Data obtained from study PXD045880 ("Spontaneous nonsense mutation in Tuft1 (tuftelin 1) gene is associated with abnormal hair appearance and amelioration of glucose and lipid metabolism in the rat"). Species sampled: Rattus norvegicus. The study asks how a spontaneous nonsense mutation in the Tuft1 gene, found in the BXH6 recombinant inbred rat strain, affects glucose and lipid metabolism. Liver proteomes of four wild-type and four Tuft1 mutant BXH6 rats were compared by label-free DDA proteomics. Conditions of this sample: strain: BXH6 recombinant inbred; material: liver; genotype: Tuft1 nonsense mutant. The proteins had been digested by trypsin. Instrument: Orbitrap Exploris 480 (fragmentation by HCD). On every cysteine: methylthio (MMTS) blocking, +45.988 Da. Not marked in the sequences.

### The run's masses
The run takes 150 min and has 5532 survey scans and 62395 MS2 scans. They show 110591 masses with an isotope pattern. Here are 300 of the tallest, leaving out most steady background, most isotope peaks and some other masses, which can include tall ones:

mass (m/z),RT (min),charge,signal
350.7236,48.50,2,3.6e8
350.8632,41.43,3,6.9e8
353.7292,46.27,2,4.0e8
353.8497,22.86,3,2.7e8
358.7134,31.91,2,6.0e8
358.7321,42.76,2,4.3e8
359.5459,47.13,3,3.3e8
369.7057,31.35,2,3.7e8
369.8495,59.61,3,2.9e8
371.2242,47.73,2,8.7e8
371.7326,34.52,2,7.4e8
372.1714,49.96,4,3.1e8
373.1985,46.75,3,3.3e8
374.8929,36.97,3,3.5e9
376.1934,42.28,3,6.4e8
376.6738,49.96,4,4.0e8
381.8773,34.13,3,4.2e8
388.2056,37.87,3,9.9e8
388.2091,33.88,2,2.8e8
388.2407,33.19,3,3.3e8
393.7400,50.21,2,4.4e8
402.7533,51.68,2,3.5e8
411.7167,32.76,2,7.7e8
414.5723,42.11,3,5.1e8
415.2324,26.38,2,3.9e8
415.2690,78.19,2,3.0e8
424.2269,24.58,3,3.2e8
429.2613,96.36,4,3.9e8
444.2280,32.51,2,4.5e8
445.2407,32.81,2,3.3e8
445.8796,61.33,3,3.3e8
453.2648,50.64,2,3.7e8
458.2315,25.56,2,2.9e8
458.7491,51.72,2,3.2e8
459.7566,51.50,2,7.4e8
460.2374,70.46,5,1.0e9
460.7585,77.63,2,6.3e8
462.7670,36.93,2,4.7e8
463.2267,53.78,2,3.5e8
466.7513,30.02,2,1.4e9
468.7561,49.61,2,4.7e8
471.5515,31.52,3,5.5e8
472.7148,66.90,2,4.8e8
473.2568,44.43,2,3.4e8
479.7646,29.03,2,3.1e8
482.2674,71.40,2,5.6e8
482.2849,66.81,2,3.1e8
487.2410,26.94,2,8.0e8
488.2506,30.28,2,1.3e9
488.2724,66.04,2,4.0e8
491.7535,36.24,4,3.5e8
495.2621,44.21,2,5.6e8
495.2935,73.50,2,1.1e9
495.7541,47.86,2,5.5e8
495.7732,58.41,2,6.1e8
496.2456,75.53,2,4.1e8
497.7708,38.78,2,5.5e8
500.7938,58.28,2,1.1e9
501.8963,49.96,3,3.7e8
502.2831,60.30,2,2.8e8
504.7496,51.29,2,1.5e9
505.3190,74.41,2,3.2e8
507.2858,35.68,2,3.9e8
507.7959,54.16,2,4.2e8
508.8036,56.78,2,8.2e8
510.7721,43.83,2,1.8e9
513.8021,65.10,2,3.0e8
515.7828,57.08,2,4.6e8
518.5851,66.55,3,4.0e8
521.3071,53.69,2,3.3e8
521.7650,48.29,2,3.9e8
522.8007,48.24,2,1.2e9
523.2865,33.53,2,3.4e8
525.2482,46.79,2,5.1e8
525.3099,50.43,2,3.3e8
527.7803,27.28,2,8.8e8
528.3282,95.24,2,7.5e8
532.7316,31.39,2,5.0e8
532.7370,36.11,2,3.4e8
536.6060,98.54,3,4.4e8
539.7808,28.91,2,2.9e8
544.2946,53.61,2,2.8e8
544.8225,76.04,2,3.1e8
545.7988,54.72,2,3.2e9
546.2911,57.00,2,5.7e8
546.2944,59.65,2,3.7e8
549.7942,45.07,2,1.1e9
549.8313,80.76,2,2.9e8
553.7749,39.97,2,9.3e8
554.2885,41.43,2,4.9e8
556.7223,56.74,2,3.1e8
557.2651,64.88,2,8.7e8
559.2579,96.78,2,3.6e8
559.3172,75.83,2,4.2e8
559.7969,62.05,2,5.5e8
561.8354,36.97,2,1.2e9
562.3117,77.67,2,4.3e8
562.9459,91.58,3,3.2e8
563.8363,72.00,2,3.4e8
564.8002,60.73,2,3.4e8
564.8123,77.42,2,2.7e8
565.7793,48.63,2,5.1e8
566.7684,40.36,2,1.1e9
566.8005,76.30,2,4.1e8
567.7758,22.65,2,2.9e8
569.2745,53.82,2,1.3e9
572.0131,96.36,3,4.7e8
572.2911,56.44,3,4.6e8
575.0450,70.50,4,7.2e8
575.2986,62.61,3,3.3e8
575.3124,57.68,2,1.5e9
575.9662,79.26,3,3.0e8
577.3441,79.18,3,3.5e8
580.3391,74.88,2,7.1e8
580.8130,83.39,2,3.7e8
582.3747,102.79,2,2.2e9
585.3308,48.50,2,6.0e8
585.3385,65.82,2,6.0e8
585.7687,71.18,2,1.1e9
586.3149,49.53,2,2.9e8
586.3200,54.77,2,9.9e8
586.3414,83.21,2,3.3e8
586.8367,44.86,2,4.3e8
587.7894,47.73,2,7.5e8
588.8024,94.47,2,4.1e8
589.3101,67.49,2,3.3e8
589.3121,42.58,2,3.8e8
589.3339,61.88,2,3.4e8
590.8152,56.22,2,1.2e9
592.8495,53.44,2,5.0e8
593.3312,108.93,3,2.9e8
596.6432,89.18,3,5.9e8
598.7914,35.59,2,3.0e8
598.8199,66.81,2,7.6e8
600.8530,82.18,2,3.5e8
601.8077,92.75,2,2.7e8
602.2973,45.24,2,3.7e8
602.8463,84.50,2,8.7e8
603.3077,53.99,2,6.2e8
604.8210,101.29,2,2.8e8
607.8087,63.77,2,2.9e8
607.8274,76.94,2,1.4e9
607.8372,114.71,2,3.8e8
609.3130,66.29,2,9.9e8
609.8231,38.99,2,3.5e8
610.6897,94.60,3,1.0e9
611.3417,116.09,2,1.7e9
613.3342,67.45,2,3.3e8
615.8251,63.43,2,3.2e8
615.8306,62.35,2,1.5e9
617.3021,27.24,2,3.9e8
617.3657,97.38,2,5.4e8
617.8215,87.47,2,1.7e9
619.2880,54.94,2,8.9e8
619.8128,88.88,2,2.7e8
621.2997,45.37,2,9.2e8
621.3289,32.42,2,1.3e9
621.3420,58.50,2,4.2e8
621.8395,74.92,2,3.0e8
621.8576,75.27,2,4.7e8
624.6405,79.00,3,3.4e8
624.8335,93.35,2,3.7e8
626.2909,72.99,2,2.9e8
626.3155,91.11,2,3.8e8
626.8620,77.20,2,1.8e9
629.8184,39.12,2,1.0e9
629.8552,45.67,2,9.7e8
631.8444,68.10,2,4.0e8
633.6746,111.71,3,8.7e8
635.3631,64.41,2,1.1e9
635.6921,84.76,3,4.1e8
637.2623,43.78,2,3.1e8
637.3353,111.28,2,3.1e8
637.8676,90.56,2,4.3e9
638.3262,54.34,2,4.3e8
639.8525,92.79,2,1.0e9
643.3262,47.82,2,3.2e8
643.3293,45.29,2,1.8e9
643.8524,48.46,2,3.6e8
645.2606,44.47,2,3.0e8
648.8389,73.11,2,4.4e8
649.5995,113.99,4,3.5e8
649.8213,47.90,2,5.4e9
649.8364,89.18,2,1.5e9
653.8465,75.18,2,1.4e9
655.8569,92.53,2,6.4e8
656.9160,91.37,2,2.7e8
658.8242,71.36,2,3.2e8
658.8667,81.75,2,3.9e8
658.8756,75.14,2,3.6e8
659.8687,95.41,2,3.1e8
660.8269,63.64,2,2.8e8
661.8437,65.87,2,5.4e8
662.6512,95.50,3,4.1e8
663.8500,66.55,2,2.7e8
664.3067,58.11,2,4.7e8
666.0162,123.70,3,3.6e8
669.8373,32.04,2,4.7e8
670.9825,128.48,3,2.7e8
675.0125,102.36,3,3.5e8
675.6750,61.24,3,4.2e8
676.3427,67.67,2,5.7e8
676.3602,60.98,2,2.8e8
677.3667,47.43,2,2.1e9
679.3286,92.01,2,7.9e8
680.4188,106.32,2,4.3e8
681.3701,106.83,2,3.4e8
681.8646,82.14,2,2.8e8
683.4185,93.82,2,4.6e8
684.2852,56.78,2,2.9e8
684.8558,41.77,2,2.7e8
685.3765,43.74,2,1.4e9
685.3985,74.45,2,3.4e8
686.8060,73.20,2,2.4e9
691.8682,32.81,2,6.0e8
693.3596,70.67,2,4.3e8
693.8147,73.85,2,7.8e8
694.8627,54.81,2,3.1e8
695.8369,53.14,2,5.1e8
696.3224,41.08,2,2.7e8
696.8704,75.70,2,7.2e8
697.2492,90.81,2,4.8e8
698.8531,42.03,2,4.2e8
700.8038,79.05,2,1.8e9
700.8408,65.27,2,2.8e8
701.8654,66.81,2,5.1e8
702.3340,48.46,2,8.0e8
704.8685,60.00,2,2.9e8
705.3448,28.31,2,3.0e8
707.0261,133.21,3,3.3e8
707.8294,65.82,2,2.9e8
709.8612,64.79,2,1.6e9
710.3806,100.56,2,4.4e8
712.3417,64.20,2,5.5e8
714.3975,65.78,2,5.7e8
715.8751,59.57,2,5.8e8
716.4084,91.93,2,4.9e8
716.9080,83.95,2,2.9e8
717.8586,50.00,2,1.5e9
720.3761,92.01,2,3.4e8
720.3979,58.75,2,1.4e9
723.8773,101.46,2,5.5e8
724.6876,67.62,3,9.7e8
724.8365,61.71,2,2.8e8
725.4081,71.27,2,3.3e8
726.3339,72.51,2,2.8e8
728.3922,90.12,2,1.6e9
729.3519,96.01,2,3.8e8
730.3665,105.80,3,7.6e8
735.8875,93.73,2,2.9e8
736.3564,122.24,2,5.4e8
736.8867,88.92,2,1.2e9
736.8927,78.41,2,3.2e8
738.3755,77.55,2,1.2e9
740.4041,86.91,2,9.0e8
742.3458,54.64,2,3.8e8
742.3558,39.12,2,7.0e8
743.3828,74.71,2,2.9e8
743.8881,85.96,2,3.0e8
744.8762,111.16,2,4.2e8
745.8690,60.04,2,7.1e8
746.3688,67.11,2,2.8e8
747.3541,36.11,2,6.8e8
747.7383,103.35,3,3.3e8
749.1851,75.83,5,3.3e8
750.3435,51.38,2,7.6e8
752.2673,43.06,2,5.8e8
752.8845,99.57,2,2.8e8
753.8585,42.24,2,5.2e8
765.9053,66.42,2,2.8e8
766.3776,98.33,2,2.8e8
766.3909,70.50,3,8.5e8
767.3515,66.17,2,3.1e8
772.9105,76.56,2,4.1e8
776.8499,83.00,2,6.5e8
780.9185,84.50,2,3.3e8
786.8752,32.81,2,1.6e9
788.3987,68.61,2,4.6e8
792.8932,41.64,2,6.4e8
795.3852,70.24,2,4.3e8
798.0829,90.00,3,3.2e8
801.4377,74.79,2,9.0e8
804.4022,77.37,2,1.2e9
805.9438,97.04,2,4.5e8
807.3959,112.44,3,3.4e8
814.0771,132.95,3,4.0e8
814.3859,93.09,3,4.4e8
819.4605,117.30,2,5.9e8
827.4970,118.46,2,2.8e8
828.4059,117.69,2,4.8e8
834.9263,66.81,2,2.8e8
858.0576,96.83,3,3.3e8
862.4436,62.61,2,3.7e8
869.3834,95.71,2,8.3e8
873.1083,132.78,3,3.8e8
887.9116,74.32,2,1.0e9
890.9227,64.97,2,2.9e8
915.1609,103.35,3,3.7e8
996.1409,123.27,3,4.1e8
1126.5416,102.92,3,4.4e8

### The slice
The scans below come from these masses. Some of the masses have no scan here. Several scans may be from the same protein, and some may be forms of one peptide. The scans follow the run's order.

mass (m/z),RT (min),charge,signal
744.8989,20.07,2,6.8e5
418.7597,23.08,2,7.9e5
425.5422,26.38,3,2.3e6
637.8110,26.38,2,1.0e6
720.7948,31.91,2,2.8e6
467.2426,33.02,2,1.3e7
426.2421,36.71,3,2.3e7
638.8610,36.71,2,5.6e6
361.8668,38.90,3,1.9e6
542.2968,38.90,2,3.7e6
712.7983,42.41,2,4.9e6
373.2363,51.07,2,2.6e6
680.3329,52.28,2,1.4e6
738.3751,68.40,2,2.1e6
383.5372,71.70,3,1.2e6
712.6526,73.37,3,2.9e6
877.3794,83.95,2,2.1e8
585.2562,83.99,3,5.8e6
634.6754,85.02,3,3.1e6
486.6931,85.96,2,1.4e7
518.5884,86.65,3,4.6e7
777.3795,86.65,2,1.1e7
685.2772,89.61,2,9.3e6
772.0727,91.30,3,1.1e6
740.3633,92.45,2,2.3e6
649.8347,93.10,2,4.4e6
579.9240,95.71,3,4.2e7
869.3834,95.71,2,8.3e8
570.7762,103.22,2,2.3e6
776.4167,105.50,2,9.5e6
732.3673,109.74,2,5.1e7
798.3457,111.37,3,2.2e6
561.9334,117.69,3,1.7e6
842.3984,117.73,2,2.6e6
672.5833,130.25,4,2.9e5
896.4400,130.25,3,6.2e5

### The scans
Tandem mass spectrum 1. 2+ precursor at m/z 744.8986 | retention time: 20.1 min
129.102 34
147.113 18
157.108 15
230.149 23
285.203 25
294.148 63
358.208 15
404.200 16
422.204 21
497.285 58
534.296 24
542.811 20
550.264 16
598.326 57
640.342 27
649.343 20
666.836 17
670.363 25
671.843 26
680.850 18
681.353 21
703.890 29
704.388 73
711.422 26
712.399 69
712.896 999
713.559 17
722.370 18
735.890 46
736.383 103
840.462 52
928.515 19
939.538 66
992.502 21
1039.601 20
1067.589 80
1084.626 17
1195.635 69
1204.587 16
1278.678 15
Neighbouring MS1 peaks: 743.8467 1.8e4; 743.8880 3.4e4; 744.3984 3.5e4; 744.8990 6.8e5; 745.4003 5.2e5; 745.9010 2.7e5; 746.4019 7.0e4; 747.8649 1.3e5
What each peak is:
ion	m/z
y1-H2O	129.102
y1	147.113
y2-CH4SO	230.149
b2	285.203
y2	294.148
y3-CH4SO	358.208
y3	422.204
b4	497.285
b9 2+	534.296
y4	550.264
b5	598.326
y5	649.343
y11 2+	666.836
b11 2+	671.843
b6	711.422
parent-CH4SO 2+	712.896
parent-H2O 2+	735.890
parent-NH3 2+	736.383
b7	840.462
y8-CH4SO	928.515
b8	939.538
y8	992.502
b9	1067.589
b10	1195.635
y10	1204.587
b11-CH4SO	1278.678
Sequence: RKPDTIEVQQM(ox)K
ID confidence: confident
From: Radixin (Rdx, Q5PQK5) (or a close relative)

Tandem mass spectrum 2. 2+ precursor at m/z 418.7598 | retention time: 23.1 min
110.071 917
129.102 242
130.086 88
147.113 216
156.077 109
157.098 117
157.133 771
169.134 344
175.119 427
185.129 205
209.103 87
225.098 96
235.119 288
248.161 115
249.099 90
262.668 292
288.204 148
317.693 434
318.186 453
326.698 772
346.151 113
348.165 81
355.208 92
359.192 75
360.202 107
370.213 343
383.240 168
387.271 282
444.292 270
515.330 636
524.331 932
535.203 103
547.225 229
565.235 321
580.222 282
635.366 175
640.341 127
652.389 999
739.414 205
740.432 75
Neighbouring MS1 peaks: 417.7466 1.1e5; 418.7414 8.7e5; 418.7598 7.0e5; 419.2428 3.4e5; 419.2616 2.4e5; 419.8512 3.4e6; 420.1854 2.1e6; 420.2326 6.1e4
What each peak is:
ion	m/z
H immonium	110.071
a2	157.133
y1	175.119
b2	185.129
y4 2+	262.668
y2	288.204
y5-NH3 2+	318.186
y5 2+	326.698
y6 2+	383.240
y3	387.271
y4	524.331
y5-NH3	635.366
y5	652.389
Sequence: ALQHVIR
ID confidence: confident
From: Pipecolic acid and sarcosine oxidase (Pipox, F7EUG0)

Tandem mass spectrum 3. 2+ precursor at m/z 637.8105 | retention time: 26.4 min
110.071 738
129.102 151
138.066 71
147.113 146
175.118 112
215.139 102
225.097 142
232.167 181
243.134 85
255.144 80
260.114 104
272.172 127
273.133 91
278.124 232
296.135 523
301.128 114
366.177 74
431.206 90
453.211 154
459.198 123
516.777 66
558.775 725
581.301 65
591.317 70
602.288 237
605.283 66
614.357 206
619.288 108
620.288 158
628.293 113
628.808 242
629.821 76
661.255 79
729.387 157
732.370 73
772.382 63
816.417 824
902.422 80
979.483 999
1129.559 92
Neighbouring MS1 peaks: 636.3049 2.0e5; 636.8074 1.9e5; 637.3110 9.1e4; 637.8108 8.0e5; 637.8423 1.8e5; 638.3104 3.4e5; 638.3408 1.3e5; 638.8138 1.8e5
What each peak is:
ion	m/z
H immonium	110.071
y1	175.118
internal LT	215.139
internal SH	225.097
y2-NH3	255.144
y2	272.172
internal HY-CO	273.133
b3-H2O	278.124
b3	296.135
internal HY	301.128
a4	431.206
b4	459.198
y9 2+	558.775
y10 2+	602.288
y5	614.357
parent-H2O 2+	628.808
b6	661.255
y6	729.387
y7	816.417
y8	979.483
Sequence: ASHYSDQLTPR
ID confidence: confident
From: Protein transport protein sec16 (Sec16a, A0A8I5ZTA3)

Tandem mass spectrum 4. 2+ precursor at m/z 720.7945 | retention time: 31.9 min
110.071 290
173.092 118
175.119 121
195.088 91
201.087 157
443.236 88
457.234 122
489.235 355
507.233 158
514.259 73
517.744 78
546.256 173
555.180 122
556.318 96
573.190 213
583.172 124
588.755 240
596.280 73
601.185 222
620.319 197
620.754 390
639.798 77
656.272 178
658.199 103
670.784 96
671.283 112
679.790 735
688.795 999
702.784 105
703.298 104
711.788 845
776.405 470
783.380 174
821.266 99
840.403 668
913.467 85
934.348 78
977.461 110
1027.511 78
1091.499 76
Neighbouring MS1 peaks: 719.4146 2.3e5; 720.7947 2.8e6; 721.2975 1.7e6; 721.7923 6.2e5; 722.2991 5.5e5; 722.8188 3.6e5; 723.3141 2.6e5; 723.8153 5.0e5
What each peak is:
ion	m/z
H immonium	110.071
a2	173.092
y1	175.119
internal GH	195.088
b2	201.087
y4-CH4SO	443.236
y8-CH4SO 2+	457.234
y8 2+	489.235
y4	507.233
y10-CH4SO 2+	514.259
y9 2+	517.744
y10 2+	546.256
y5-CH4SO	556.318
a6	573.190
b6-H2O	583.172
y11-CH4SO 2+	588.755
b6	601.185
y5	620.319
y11 2+	620.754
y12 2+	656.272
parent-CH4SO 2+	688.795
parent-H2O 2+	711.788
y7-CH4SO	776.405
y6	783.380
b8	821.266
y7	840.403
y8-CH4SO	913.467
b9	934.348
y8	977.461
y10-CH4SO	1027.511
y10	1091.499
Sequence: EACGGHGYLAM(ox)NR
ID confidence: confident
From: a variant or close relative of Peroxisomal acyl-coenzyme A oxidase 3 (Acox3, Q63448)

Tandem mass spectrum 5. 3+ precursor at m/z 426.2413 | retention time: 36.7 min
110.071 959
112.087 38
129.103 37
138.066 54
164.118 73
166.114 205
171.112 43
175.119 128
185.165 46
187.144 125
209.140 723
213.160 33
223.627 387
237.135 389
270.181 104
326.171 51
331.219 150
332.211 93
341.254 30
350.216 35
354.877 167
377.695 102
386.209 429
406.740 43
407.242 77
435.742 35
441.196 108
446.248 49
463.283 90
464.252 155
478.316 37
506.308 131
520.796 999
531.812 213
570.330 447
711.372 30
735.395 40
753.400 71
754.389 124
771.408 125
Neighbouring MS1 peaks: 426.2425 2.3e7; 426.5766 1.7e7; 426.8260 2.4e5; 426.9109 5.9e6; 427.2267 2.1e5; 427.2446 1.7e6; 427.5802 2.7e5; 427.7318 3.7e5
What each peak is:
ion	m/z
H immonium	110.071
R-NH3 immonium	112.087
y2 2+	166.114
internal LG	171.112
y1	175.119
internal VL-CO	185.165
a2	209.140
internal VL	213.160
y3 2+	223.627
b2	237.135
internal VLG	270.181
internal PLD	326.171
y2	331.219
b3-H2O	332.211
b3	350.216
y6-NH3 2+	377.695
y6 2+	386.209
b4	407.242
y7 2+	435.742
internal PLDD	441.196
y3	446.248
y8 2+	464.252
a5	478.316
b5	506.308
y9 2+	520.796
y10 2+	570.330
y6-H2O	753.400
y6-NH3	754.389
y6	771.408
Sequence: HVLGVPLDDRR
ID confidence: confident
From: Solute carrier family 2, facilitated glucose transporter member 2 (Slc2a2, P12336)

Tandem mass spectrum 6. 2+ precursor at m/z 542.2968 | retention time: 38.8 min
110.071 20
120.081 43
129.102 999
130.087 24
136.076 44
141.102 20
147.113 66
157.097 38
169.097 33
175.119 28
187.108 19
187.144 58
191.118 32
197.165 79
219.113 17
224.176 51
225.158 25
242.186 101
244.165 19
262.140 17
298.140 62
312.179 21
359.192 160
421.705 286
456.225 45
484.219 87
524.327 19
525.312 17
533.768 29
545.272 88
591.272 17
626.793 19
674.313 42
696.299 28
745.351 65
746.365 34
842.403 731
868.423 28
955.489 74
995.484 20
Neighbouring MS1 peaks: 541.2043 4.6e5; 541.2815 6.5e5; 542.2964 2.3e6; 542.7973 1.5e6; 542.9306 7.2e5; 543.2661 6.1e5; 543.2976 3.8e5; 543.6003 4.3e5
What each peak is:
ion	m/z
y1-H2O	129.102
y1-NH3	130.087
internal PA-CO	141.102
y1	147.113
internal PA	169.097
b2-H2O	224.176
b2-NH3	225.158
b2	242.186
y2	262.140
internal PAE	298.140
y3	359.192
y7 2+	421.705
internal PAEW	484.219
y4	545.272
y5	674.313
internal PAEWPD	696.299
y6	745.351
y7	842.403
y8	955.489
Sequence: KLPAEWPDK
ID confidence: confident
From: Prostaglandin reductase 1 (Ptgr1, P97584)

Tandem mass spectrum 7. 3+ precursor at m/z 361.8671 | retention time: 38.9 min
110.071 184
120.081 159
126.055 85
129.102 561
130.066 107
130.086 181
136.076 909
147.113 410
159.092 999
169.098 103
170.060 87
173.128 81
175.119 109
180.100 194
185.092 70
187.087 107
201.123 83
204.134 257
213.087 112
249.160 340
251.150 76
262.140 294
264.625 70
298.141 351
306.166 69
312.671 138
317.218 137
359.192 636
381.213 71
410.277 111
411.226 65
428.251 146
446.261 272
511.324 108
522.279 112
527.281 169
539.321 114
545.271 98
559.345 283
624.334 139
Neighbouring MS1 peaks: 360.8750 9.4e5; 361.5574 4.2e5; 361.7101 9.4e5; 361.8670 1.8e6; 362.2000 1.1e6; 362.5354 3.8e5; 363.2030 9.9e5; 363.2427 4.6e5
The same neutral mass as scan 6, in a different charge state and at about the same time. Recurring here: that scan's y1, y2, y3 and y4.
What each peak is:
ion	m/z
y1-H2O	129.102
y1-NH3	130.086
y1	147.113
W immonium	159.092
y3 2+	180.100
y2	262.140
y4-NH3 2+	264.625
internal PAE	298.141
y3	359.192
b4	410.277
internal LPAE	411.226
a5	511.324
b5	539.321
y4	545.271
Sequence: KLPAEWPDK
ID confidence: confident
From: Prostaglandin reductase 1 (Ptgr1, P97584)

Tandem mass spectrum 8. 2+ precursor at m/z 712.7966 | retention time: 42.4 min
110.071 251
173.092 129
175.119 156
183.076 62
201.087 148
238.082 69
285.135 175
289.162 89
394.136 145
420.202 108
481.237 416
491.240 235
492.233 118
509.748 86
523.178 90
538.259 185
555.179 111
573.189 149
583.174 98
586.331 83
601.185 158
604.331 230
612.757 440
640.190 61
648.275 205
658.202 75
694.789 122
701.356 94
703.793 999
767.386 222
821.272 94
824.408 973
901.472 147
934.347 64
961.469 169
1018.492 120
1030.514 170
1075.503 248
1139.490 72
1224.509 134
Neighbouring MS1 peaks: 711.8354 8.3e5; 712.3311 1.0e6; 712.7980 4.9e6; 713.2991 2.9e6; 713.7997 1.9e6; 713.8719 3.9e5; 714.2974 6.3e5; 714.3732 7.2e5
Relative to scan 4, this peptide measures about 16.00 Da lighter. The peaks in common include scan 4's b2, b6, b8, b9 and y1. Moved by the same mass, divided by the ion's charge: scan 4's y4 to 491.240, y6 to 767.386, y7 to 824.408, y8 to 961.469, y8 2+ to 481.237.
What each peak is:
ion	m/z
H immonium	110.071
a2	173.092
y1	175.119
b2-H2O	183.076
b2	201.087
y2	289.162
y3	420.202
y8 2+	481.237
y4	491.240
y9 2+	509.748
y10 2+	538.259
a6	573.189
b6-H2O	583.174
b6	601.185
y11 2+	612.757
y12 2+	648.275
b7	658.202
parent-H2O 2+	703.793
y6	767.386
b8	821.272
y7	824.408
b9	934.347
y8	961.469
y9	1018.492
y10	1075.503
y11	1224.509
Sequence: EACGGHGYLAMNR
ID confidence: confident
From: a variant or close relative of Peroxisomal acyl-coenzyme A oxidase 3 (Acox3, Q63448)

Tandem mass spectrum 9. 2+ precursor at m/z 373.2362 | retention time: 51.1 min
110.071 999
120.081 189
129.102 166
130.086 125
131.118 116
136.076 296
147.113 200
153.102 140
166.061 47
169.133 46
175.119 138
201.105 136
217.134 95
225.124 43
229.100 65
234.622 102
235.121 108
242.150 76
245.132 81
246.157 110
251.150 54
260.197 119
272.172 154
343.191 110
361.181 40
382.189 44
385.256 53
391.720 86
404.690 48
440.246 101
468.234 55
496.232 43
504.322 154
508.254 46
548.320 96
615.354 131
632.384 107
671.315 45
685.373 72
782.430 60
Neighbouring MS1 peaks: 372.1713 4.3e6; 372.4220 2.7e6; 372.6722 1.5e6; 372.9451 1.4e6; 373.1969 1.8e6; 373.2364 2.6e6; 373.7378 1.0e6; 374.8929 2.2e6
What each peak is:
ion	m/z
F immonium	120.081
y1-H2O	129.102
y1-NH3	130.086
y1	147.113
b3	242.150
y2	260.197
y4	504.322
y6-NH3	615.354
Sequence: LAGPFLK
ID confidence: likely
From: F-BAR and double SH3 domains protein 1 (Fchsd1, A6J3E2), if the peptide is right

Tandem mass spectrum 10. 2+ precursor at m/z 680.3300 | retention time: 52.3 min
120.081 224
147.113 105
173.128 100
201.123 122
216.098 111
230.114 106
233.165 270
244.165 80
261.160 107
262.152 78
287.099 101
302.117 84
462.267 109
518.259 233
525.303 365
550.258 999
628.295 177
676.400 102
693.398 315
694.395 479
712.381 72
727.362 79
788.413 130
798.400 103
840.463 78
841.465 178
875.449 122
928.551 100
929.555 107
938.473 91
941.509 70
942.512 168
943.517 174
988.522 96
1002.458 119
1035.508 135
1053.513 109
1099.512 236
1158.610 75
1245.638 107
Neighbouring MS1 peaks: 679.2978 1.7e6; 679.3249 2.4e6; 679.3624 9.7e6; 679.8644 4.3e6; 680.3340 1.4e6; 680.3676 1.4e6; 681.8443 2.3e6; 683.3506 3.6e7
What each peak is:
ion	m/z
F immonium	120.081
y1	147.113
a2	233.165
b2	261.160
internal PGM(ox)	302.117
y11-CH4SO 2+	518.259
y11 2+	550.258
y6	628.295
y7	727.362
y8	798.400
y10	1002.458
y11-CH4SO	1035.508
y11	1099.512
Sequence: FLPGM(ox)AVGYSSSK
ID confidence: probable
From: Spermidine synthase (Srm, M0RCX8)

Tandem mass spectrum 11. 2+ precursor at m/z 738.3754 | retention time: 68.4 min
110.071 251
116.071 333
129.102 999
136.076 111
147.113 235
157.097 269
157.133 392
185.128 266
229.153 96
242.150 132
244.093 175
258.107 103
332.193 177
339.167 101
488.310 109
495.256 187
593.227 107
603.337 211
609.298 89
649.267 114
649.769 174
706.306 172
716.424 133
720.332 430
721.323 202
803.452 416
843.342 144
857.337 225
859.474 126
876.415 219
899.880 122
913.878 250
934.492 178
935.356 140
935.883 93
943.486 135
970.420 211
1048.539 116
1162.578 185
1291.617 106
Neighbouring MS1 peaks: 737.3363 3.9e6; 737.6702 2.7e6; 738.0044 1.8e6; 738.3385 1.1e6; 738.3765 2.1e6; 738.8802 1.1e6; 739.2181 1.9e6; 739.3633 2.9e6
What each peak is:
ion	m/z
y1-H2O	129.102
y1	147.113
a2	157.133
b2	185.128
y2-NH3	229.153
y4	488.310
y5	603.337
y6	716.424
y7	803.452
y8	934.492
b9-H2O	970.420
y9	1048.539
y10	1162.578
y11	1291.617
Sequence: ALENNMSLDEIVK
ID confidence: confident
From: Carbamoyl-phosphate synthase [ammonia], mitochondrial (Cps1, P07756)

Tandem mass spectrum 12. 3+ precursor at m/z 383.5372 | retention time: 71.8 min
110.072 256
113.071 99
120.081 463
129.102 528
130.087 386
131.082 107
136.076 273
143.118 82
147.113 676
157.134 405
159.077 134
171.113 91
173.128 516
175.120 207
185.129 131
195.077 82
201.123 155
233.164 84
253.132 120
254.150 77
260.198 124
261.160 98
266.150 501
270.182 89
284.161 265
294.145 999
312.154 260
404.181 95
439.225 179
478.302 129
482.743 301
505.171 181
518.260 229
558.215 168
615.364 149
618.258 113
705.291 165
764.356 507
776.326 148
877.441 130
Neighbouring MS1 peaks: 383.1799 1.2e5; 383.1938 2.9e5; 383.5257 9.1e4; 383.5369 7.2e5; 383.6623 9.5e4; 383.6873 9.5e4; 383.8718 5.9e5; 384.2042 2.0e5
What each peak is:
ion	m/z
H immonium	110.072
F immonium	120.081
y1-H2O	129.102
y1-NH3	130.087
internal AS-CO	131.082
y1	147.113
a2	157.134
internal AS	159.077
internal SL-CO	173.128
b2	185.129
internal SL	201.123
internal FI-CO	233.164
b3-H2O	254.150
y2	260.198
internal FI	261.160
y7 2+	439.225
y4	478.302
y8 2+	482.743
internal CHAF	505.171
y9 2+	518.260
y5	615.364
y6	764.356
y7	877.441
Sequence: IASLCHAFIK
ID confidence: confident
From: Translation initiation factor eIF2B subunit alpha (Eif2b1, Q64270)

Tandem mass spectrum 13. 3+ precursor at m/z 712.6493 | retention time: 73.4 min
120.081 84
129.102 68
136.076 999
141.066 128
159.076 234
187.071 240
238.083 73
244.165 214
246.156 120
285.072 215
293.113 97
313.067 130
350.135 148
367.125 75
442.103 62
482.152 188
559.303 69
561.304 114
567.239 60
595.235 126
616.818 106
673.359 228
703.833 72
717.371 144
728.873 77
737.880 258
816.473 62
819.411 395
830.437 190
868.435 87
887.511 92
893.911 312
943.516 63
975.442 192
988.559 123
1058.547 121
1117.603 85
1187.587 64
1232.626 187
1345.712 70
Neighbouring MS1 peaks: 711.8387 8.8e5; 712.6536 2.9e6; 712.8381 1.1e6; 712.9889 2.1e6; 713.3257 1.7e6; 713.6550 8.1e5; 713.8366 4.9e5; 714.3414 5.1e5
What each peak is:
ion	m/z
y1-H2O	129.102
Y immonium	136.076
a2	159.076
b2	187.071
y2	244.165
internal YC-CO	285.072
internal EY	293.113
internal YC	313.067
b3	350.135
y10 2+	559.303
y5	561.304
y11 2+	616.818
y12 2+	673.359
y13-H2O 2+	728.873
y13 2+	737.880
y7	816.473
y14 2+	819.411
y8	887.511
y15 2+	893.911
y16 2+	975.442
y9	988.559
y10	1117.603
y11	1232.626
y12	1345.712
Sequence: GEYCYELDETAVRPGYPK
ID confidence: confident
From: Aa1018 (Vtn, Q7TQ11)

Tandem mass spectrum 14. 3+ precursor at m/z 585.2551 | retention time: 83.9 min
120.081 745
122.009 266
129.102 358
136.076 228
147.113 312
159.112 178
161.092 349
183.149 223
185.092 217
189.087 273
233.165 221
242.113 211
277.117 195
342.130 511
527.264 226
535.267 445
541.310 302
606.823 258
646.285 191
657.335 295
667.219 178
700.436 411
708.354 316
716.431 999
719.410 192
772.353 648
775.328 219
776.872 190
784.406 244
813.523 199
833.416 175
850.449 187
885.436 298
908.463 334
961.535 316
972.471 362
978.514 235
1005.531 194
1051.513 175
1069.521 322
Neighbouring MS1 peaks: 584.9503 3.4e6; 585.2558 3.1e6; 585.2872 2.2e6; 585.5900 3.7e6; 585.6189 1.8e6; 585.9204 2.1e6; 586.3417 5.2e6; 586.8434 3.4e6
What each peak is:
ion	m/z
F immonium	120.081
y1-H2O	129.102
Y immonium	136.076
y1	147.113
a2	161.092
b2	189.087
b3-H2O	242.113
y9 2+	535.267
y5	657.335
b6-H2O	667.219
y6-CH4SO	708.354
y6	772.353
y7	885.436
y8	972.471
y9-CH4SO	1005.531
y9-H2O	1051.513
y9	1069.521
Sequence: TSACFEPSLDYM(ox)VTK
ID confidence: confident
From: Carbamoyl-phosphate synthase [ammonia], mitochondrial (Cps1, P07756)
Looks chimeric with: QVAEM(ox)AECIGSALIQK (3+), giving b6 646.285, y7 716.431, b7 775.328, y9 978.514

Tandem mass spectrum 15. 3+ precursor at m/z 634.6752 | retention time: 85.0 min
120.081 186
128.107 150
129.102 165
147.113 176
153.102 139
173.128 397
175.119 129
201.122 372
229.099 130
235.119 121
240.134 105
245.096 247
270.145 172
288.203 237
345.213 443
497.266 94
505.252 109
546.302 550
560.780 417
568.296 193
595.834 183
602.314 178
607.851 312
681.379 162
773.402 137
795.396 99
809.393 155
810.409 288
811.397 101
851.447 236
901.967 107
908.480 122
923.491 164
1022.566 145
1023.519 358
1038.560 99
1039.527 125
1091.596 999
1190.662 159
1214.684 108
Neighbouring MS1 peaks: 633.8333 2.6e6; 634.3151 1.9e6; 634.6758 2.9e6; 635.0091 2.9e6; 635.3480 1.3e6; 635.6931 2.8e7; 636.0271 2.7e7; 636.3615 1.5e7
What each peak is:
ion	m/z
F immonium	120.081
y1-H2O	129.102
y1	147.113
a2	173.128
b2	201.122
b3-H2O	240.134
y3	345.213
y10 2+	607.851
y13 2+	773.402
y15 2+	851.447
y16 2+	901.967
y10	1214.684
Sequence: VTGVDTDPHFIIYVPTK
ID confidence: probable
From: Inter-alpha-trypsin inhibitor heavy chain H1 (Itih1, B2RYM3)

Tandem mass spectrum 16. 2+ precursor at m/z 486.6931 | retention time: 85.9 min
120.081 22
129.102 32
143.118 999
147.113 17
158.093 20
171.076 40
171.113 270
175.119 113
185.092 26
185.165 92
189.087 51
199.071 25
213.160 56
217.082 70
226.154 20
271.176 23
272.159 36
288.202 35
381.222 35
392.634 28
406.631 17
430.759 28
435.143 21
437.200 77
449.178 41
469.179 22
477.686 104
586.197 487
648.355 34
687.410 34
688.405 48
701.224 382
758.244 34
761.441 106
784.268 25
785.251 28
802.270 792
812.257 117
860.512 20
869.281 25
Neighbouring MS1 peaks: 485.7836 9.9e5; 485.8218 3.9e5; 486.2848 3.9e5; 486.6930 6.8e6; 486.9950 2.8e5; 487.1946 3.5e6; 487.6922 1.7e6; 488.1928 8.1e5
What each peak is:
ion	m/z
a2	143.118
y1-NH3	158.093
b2	171.113
y1	175.119
internal TD-CO	189.087
internal TD-H2O	199.071
internal TD	217.082
y2-NH3	271.176
b3	272.159
y2	288.202
y6-H2O 2+	392.634
y3	437.200
y7-H2O 2+	449.178
parent-H2O 2+	477.686
y4	586.197
y5	701.224
y6-NH3	785.251
y6	802.270
Sequence: GLTDCCLR
ID confidence: confident
From: Mitochondrial ornithine transporter 1 (Slc25a15, A0A0G2K309)

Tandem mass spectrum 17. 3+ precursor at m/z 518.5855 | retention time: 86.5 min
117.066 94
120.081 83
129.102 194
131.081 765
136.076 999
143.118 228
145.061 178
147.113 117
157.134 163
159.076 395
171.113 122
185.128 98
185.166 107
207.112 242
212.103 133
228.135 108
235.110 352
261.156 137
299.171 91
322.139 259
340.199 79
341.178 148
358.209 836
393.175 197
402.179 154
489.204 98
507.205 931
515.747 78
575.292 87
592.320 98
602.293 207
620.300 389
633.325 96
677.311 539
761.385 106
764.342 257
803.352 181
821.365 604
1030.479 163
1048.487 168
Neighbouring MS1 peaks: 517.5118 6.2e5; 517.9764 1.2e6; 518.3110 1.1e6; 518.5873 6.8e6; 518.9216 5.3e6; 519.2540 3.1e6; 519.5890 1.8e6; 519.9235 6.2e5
What each peak is:
ion	m/z
internal GS-CO	117.066
y1-H2O	129.102
y2 2+	131.081
Y immonium	136.076
internal LG-CO	143.118
internal GS	145.061
y1	147.113
internal AL-CO	157.134
b2	159.076
internal LG	171.113
internal AL	185.128
internal AY-CO	207.112
internal PN	212.103
internal LGG	228.135
internal AY	235.110
y2	261.156
internal ALGG	299.171
b3	322.139
y3-H2O	340.199
y3-NH3	341.178
y3	358.209
b4	393.175
y8-H2O 2+	402.179
y4	507.205
y11-H2O 2+	515.747
b7-H2O	602.293
b7	620.300
y6	677.311
y7	764.342
y8-H2O	803.352
y8	821.365
y11-H2O	1030.479
y11	1048.487
Sequence: SAYALGGLGSGICPNK
ID confidence: confident
From: Carbamoyl-phosphate synthase [ammonia], mitochondrial (Cps1, P07756)

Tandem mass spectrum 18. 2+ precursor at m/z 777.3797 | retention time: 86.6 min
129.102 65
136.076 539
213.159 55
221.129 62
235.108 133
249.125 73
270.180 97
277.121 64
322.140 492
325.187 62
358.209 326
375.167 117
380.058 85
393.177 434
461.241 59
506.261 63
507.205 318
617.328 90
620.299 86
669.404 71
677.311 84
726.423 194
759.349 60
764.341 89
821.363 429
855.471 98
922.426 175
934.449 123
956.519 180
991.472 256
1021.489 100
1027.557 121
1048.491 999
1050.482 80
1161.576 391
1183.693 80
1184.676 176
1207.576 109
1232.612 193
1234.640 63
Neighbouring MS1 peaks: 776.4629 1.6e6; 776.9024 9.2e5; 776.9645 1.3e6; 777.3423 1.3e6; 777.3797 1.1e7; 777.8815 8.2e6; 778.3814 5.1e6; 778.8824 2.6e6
The same neutral mass as scan 17, at another charge and at about the same time. Recurring here: that scan's b4, b7, y3, y4, y6, y7, y8 and y11.
What each peak is:
ion	m/z
y1-H2O	129.102
Y immonium	136.076
internal AY	235.108
b3	322.140
y3	358.209
b4-H2O	375.167
b4	393.177
b5	506.261
y4	507.205
b7	620.299
y6	677.311
y7	764.341
y8	821.363
y10	991.472
y11	1048.491
y12	1161.576
y13	1232.612
Sequence: SAYALGGLGSGICPNK
ID confidence: confident
From: Carbamoyl-phosphate synthase [ammonia], mitochondrial (Cps1, P07756)

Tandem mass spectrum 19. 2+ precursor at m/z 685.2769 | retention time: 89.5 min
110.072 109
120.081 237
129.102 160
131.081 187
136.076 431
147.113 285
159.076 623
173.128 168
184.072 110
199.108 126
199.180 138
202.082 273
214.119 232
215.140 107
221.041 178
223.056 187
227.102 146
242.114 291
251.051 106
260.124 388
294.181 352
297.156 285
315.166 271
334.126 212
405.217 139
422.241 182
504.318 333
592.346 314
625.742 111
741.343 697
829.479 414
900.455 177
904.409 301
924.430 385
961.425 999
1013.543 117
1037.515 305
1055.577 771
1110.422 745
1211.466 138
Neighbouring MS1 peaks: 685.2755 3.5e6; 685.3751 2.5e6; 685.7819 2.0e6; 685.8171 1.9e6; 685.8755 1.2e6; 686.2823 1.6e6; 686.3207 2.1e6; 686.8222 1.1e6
What each peak is:
ion	m/z
F immonium	120.081
y1-H2O	129.102
a2	131.081
Y immonium	136.076
y1	147.113
b2	159.076
internal TC-CO	223.056
b3-H2O	242.114
internal TC	251.051
b3	260.124
y2	294.181
y3-NH3	405.217
y3	422.241
y5	592.346
y11-H2O 2+	625.742
y6	741.343
y7	904.409
y8	961.425
y9	1110.422
y10	1211.466
Sequence: TGTCGYCGLQFK
ID confidence: confident
From: NADH dehydrogenase [ubiquinone] iron-sulfur protein 6, mitochondrial (Ndufs6, D3ZCZ9)

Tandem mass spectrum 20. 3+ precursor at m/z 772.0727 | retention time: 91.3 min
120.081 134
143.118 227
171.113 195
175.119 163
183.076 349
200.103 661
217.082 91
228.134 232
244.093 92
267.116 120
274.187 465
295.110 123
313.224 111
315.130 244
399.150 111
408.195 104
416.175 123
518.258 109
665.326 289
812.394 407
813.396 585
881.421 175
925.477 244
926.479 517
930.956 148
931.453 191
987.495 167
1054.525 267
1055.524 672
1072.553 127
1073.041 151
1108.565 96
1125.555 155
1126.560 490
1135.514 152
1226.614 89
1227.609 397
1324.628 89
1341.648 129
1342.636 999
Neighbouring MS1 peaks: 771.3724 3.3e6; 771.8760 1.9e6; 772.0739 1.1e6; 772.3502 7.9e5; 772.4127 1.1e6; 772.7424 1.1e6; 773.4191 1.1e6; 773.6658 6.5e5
What each peak is:
ion	m/z
a2	143.118
b2	171.113
b3	228.134
y14 2+	881.421
y15 2+	930.956
y15 2+ iso1	931.453
y16 2+	987.495
y18 2+	1072.553
Sequence: VAGLLVLNYSHDYNHWLATK
ID confidence: probable
From: Carbamoyl-phosphate synthase [ammonia], mitochondrial (Cps1, P07756)
Looks chimeric with: AQDTAELFFEDVR (2+), giving y1 175.119, b2 200.103, y2 274.187, b3 315.130, b4 416.175, y4 518.258, y5 665.326, y6 812.394, y7 925.477, y8 1054.525, y9 1125.555

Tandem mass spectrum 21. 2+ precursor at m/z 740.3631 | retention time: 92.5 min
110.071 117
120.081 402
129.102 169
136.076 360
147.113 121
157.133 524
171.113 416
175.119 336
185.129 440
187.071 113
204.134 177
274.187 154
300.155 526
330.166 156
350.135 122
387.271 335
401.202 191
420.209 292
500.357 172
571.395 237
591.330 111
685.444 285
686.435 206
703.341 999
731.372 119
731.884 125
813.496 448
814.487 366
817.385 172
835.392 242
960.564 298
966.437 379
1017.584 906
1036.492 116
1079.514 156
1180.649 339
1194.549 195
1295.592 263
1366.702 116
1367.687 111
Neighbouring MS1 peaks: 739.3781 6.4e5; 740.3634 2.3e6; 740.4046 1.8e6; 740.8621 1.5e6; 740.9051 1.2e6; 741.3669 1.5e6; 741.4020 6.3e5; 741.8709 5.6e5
What each peak is:
ion	m/z
y1-H2O	129.102
y1	147.113
a2	157.133
b2	185.129
y2	204.134
internal LTD	330.166
b4	401.202
y4	420.209
y8	966.437
y9	1079.514
y10	1194.549
y11	1295.592
Sequence: ALTDLM(ox)NWVSEGK
ID confidence: probable
Alternatives: ALTDLMNW(ox)VSEGK (unlikely)
From: Prostaglandin reductase 1 (Ptgr1, P97584)

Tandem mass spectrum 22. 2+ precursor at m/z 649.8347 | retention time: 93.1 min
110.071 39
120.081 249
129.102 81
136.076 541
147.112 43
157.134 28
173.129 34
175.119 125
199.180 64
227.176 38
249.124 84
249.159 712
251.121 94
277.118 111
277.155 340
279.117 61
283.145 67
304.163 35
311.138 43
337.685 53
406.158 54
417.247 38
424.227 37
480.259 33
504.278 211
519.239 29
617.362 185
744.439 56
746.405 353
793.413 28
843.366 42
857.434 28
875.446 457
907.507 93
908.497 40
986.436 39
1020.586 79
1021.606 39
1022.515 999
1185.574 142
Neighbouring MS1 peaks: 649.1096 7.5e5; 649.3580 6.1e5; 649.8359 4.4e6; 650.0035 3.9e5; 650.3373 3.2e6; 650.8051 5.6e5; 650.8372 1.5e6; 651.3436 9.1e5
What each peak is:
ion	m/z
F immonium	120.081
Y immonium	136.076
y1	175.119
internal FE-CO	249.124
a2	249.159
internal FE	277.118
b2	277.155
internal YF-CO	283.145
y2	304.163
internal YF	311.138
internal FEE	406.158
y3	417.247
b3	424.227
y4	504.278
y5	617.362
y6	746.405
y7-H2O	857.434
y7	875.446
y8	1022.515
y9	1185.574
Sequence: LYFEELSLER
ID confidence: confident
From: Carbamoyl-phosphate synthase [ammonia], mitochondrial (Cps1, P07756)

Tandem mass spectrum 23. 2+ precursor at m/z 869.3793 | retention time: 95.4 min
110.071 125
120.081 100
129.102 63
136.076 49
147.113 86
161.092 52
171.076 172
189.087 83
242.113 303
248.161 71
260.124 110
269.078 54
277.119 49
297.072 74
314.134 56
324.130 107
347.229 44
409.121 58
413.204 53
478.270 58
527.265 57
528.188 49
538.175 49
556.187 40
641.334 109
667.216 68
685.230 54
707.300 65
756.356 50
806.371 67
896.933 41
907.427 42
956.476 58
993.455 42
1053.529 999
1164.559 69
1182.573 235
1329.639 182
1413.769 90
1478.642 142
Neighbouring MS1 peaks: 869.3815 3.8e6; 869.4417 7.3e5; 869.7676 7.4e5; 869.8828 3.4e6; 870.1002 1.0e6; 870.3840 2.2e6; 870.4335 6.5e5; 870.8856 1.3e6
Relative to scan 14, the neutral mass is about 16.00 Da lighter. Recurring here: that scan's b2 and y1. Moved by the same mass, divided by the ion's charge: scan 14's y5 to 641.334, y6 to 756.356, y8 to 956.476, y9 to 1053.529, y9 2+ to 527.265.
What each peak is:
ion	m/z
F immonium	120.081
y1-H2O	129.102
Y immonium	136.076
y1	147.113
a2	161.092
b2-H2O	171.076
b2	189.087
b3-H2O	242.113
y2	248.161
b3	260.124
internal CF-CO	269.078
internal FE	277.119
internal CF	297.072
internal EPS	314.134
y3	347.229
b4	409.121
internal PSLD	413.204
y4	478.270
y9 2+	527.265
b5-H2O	538.175
b5	556.187
y5	641.334
b6-H2O	667.216
b6	685.230
y6	756.356
y8	956.476
y9	1053.529
y10-H2O	1164.559
y10	1182.573
y11	1329.639
y12	1478.642
Sequence: TSACFEPSLDYMVTK
ID confidence: confident
From: Carbamoyl-phosphate synthase [ammonia], mitochondrial (Cps1, P07756)

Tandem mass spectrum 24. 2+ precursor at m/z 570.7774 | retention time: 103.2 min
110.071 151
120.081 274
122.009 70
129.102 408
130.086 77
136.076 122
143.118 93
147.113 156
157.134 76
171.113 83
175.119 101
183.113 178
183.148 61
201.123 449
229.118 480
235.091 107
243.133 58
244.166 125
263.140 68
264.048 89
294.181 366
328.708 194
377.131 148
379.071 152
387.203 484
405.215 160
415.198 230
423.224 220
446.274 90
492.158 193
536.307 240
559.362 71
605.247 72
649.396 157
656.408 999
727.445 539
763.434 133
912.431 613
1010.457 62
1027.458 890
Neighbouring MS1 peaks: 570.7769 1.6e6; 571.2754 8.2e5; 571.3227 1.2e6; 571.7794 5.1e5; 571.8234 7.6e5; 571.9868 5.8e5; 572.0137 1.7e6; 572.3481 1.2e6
What each peak is:
ion	m/z
F immonium	120.081
y1-H2O	129.102
y1-NH3	130.086
y1	147.113
a2	201.123
b2	229.118
internal LE	243.133
internal CN	264.048
y2	294.181
internal CNL	377.131
internal DCN	379.071
y3-H2O	405.215
y3	423.224
b4	492.158
y4	536.307
b5	605.247
y5	649.396
y6	763.434
y7	912.431
y8	1027.458
Sequence: IDCNLLEFK
ID confidence: confident
From: V-type proton ATPase subunit C 1 (Atp6v1c1, Q5FVI6)

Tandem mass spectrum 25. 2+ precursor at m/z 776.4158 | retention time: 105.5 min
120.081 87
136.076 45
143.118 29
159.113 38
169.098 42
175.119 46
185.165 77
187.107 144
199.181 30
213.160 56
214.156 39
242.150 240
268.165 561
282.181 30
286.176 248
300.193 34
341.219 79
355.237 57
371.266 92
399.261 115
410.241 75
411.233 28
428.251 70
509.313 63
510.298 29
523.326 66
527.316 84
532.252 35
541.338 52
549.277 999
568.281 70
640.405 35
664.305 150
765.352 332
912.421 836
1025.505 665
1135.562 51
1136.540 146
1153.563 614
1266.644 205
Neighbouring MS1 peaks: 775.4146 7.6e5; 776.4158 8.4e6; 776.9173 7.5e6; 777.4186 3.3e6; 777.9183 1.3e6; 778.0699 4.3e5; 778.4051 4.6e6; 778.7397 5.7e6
What each peak is:
ion	m/z
F immonium	120.081
Y immonium	136.076
a2	159.113
b2-H2O	169.098
y1	175.119
internal VI-CO	185.165
b2	187.107
internal VI	213.160
internal IQ-CO	214.156
internal IQ	242.150
b3-H2O	268.165
internal SVI-H2O	282.181
b3	286.176
internal SVI	300.193
internal VIQ	341.219
a4	371.266
b4	399.261
internal SVIQ	428.251
b5-H2O	509.313
b5	527.316
y4-NH3	532.252
y4	549.277
y9-H2O 2+	568.281
b6	640.405
y5	664.305
y6	765.352
y7	912.421
y8	1025.505
y9-H2O	1135.562
y9-NH3	1136.540
y9	1153.563
y10	1266.644
Sequence: VSVIQLFTDPNYR
ID confidence: confident
From: Solute carrier family 2, facilitated glucose transporter member 2 (Slc2a2, P12336)

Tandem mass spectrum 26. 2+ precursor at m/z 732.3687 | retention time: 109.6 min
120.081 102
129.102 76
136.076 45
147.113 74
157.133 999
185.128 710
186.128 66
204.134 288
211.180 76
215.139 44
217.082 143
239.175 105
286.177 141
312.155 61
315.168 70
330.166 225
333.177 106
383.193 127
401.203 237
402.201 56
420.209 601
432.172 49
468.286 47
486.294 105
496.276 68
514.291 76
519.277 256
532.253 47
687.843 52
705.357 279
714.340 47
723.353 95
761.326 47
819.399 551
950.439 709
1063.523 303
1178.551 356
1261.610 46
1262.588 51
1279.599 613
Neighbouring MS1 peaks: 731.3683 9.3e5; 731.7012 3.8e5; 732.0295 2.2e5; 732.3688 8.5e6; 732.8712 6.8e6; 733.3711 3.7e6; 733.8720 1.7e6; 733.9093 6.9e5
Against scan 21, the neutral mass is about 15.99 Da lighter. Recurring here: scan 21's b2, b4, y1, y2 and y4. Shifted by that mass: scan 21's y8 to 950.439, y9 to 1063.523, y10 to 1178.551, y11 to 1279.599.
What each peak is:
ion	m/z
y1-H2O	129.102
y1	147.113
a2	157.133
b2	185.128
y2	204.134
internal LT	215.139
internal TD	217.082
b3	286.177
internal LTD-H2O	312.155
y3-H2O	315.168
internal LTD	330.166
y3	333.177
b4-H2O	383.193
b4	401.203
y4-H2O	402.201
y4	420.209
internal MNW	432.172
a5	486.294
b5-H2O	496.276
b5	514.291
y5	519.277
y12-H2O 2+	687.843
y6	705.357
parent-H2O 2+	723.353
y7	819.399
y8	950.439
y9	1063.523
y10	1178.551
y11	1279.599
Sequence: ALTDLMNWVSEGK
ID confidence: confident
From: Prostaglandin reductase 1 (Ptgr1, P97584)

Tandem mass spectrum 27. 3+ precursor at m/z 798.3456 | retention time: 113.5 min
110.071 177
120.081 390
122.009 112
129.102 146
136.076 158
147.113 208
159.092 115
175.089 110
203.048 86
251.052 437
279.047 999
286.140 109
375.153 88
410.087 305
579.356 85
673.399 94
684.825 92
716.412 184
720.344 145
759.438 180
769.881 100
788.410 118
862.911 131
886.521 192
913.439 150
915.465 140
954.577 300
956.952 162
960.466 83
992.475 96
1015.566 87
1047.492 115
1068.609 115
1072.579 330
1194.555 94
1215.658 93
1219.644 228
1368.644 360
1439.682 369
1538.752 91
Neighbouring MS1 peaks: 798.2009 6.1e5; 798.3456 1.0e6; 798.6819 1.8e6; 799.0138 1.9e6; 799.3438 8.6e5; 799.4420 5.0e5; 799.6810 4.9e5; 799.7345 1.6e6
What each peak is:
ion	m/z
H immonium	110.071
F immonium	120.081
a1	122.009
y1-H2O	129.102
y1	147.113
a2	251.052
b2	279.047
internal GEV	286.140
internal STGE	375.153
b3	410.087
y5	579.356
y12 2+	684.825
y6	716.412
y13 2+	720.344
y14 2+	769.881
y16 2+	862.911
y8	886.521
y17 2+	913.439
y18 2+	956.952
y19 2+	992.475
y9	1015.566
y10	1072.579
y11	1219.644
y12	1368.644
y13	1439.682
y14	1538.752
Sequence: CEMASTGEVACFGEGIHTAFLK
ID confidence: confident
From: Carbamoyl-phosphate synthase [ammonia], mitochondrial (Cps1, P07756)

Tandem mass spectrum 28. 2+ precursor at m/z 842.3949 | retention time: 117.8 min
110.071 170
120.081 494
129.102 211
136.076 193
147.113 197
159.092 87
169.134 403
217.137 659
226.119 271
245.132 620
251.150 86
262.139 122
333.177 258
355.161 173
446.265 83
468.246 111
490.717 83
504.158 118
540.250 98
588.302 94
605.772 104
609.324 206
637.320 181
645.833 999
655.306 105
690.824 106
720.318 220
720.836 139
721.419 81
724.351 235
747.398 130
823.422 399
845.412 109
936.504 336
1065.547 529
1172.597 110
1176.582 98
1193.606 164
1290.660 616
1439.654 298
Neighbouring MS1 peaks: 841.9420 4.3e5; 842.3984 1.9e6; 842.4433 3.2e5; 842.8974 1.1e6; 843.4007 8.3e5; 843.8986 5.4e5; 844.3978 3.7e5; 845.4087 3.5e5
What each peak is:
ion	m/z
y1-H2O	129.102
Y immonium	136.076
y1	147.113
a2	217.137
internal PQ	226.119
b2	245.132
y2	262.139
y3	333.177
internal PQE	355.161
y4	446.265
internal PQEI	468.246
internal CPQE	504.158
y10-H2O 2+	588.302
y5	609.324
y11-NH3 2+	637.320
y11 2+	645.833
y6	724.351
y7	823.422
y8	936.504
y9	1065.547
y10-NH3	1176.582
y10	1193.606
y11	1290.660
y12	1439.654
Sequence: LMCPQEIVDYIADK
ID confidence: confident
From: Acyl carrier protein (Ndufab1, A6I8V9)

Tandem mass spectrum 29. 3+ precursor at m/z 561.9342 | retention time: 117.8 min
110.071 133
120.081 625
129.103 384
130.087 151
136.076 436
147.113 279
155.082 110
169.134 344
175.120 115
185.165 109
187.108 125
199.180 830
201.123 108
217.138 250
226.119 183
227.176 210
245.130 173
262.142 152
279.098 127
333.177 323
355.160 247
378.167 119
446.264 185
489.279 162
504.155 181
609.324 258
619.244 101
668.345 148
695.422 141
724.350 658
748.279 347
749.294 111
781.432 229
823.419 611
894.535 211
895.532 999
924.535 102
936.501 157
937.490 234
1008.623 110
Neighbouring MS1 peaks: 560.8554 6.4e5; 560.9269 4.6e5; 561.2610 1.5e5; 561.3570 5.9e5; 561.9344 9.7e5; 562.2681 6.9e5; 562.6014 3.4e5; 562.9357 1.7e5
The same neutral mass as scan 28, at another charge and at about the same time. Shared peaks include that scan's y1, y2, y3, y4, y5, y6, y7 and y8.
What each peak is:
ion	m/z
y1-H2O	129.103
y1-NH3	130.087
Y immonium	136.076
y1	147.113
a2	217.138
b2	245.130
y2	262.142
y3	333.177
internal PQE	355.160
internal VDY	378.167
y4	446.264
internal CPQE	504.155
y5	609.324
b5	619.244
y6	724.350
b6	748.279
y7	823.419
y8	936.501
Sequence: LMCPQEIVDYIADK
ID confidence: confident
From: Acyl carrier protein (Ndufab1, A6I8V9)

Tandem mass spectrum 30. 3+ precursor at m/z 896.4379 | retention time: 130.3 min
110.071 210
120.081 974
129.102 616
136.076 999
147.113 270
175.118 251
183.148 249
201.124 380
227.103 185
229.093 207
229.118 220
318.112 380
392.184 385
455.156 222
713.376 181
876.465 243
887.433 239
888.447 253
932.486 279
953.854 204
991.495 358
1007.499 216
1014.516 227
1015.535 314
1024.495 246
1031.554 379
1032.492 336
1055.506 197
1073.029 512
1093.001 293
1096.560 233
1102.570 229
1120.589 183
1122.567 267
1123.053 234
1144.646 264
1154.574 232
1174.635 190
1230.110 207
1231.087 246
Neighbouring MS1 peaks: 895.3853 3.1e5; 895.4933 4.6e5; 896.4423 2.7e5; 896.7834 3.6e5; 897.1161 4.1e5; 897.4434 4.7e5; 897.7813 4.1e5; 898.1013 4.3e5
What each peak is:
ion	m/z
F immonium	120.081
Y immonium	136.076
y1	175.118
b2	229.093
y7	876.465
y17 2+	991.495
y8	1007.499
y18 2+	1073.029
y19 2+	1122.567
y9	1154.574
y21 2+	1230.110
Sequence: NNSQVYGCRPLALAFMELTVMQR
ID confidence: probable
From: Peroxisomal acyl-coenzyme A oxidase 3 (Acox3, Q63448)

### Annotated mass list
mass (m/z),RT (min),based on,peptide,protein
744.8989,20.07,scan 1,RKPDTIEVQQM(ox)K,Rdx (or a close relative)
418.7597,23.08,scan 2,ALQHVIR,Pipox
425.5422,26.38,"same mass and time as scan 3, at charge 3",ASHYSDQLTPR,Sec16a
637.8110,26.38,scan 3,ASHYSDQLTPR,Sec16a
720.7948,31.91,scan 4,EACGGHGYLAM(ox)NR,a variant or close relative of Acox3
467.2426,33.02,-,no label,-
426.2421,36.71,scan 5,HVLGVPLDDRR,Slc2a2
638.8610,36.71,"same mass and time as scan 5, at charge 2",HVLGVPLDDRR,Slc2a2
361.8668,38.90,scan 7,KLPAEWPDK,Ptgr1
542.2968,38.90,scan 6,KLPAEWPDK,Ptgr1
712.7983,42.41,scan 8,EACGGHGYLAMNR,a variant or close relative of Acox3
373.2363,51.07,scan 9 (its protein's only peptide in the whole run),LAGPFLK (uncertain),"Fchsd1, if the peptide is right (rests on one peptide)"
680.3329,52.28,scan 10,FLPGM(ox)AVGYSSSK,Srm
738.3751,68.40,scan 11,ALENNMSLDEIVK,Cps1
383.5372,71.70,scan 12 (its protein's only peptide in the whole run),IASLCHAFIK,Eif2b1 (rests on one peptide)
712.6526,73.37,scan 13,GEYCYELDETAVRPGYPK,Vtn
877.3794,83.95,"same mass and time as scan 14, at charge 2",TSACFEPSLDYM(ox)VTK,Cps1
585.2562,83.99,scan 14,TSACFEPSLDYM(ox)VTK,Cps1
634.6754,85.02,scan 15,VTGVDTDPHFIIYVPTK,Itih1
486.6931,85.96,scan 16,GLTDCCLR,Slc25a15
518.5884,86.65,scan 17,SAYALGGLGSGICPNK,Cps1
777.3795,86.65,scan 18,SAYALGGLGSGICPNK,Cps1
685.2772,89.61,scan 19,TGTCGYCGLQFK,Ndufs6
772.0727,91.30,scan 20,VAGLLVLNYSHDYNHWLATK,Cps1
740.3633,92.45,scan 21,ALTDLM(ox)NWVSEGK (site uncertain),Ptgr1
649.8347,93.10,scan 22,LYFEELSLER,Cps1
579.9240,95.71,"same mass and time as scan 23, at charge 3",TSACFEPSLDYMVTK,Cps1
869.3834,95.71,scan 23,TSACFEPSLDYMVTK,Cps1
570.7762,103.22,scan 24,IDCNLLEFK,Atp6v1c1
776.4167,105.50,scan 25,VSVIQLFTDPNYR,Slc2a2
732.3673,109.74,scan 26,ALTDLMNWVSEGK,Ptgr1
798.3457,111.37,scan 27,CEMASTGEVACFGEGIHTAFLK,Cps1
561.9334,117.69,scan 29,LMCPQEIVDYIADK,Ndufab1
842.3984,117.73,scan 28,LMCPQEIVDYIADK,Ndufab1
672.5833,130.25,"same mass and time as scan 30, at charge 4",NNSQVYGCRPLALAFMELTVMQR,Acox3
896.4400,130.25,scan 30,NNSQVYGCRPLALAFMELTVMQR,Acox3

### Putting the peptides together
- Scans 4, 8 and 30: 2 peptides of Peroxisomal acyl-coenzyme A oxidase 3 (Acox3, Q63448) or of its close relatives.
- Scans 5 and 25: 2 peptides of Solute carrier family 2, facilitated glucose transporter member 2 (Slc2a2, P12336). These scans cover residues 44-54 and 287-299 of its 522 residues.
- Scans 6, 7, 21 and 26: 2 peptides of Prostaglandin reductase 1 (Ptgr1, P97584). These scans cover residues 104-112 and 283-295 of its 329 residues.
- Scans 11, 14, 17, 18, 20, 22, 23 and 27: 6 peptides of Carbamoyl-phosphate synthase [ammonia], mitochondrial (Cps1, P07756). These scans cover residues 128-147, 588-603, 758-772, 857-869, 1030-1039 and 1327-1348 of its 1500 residues.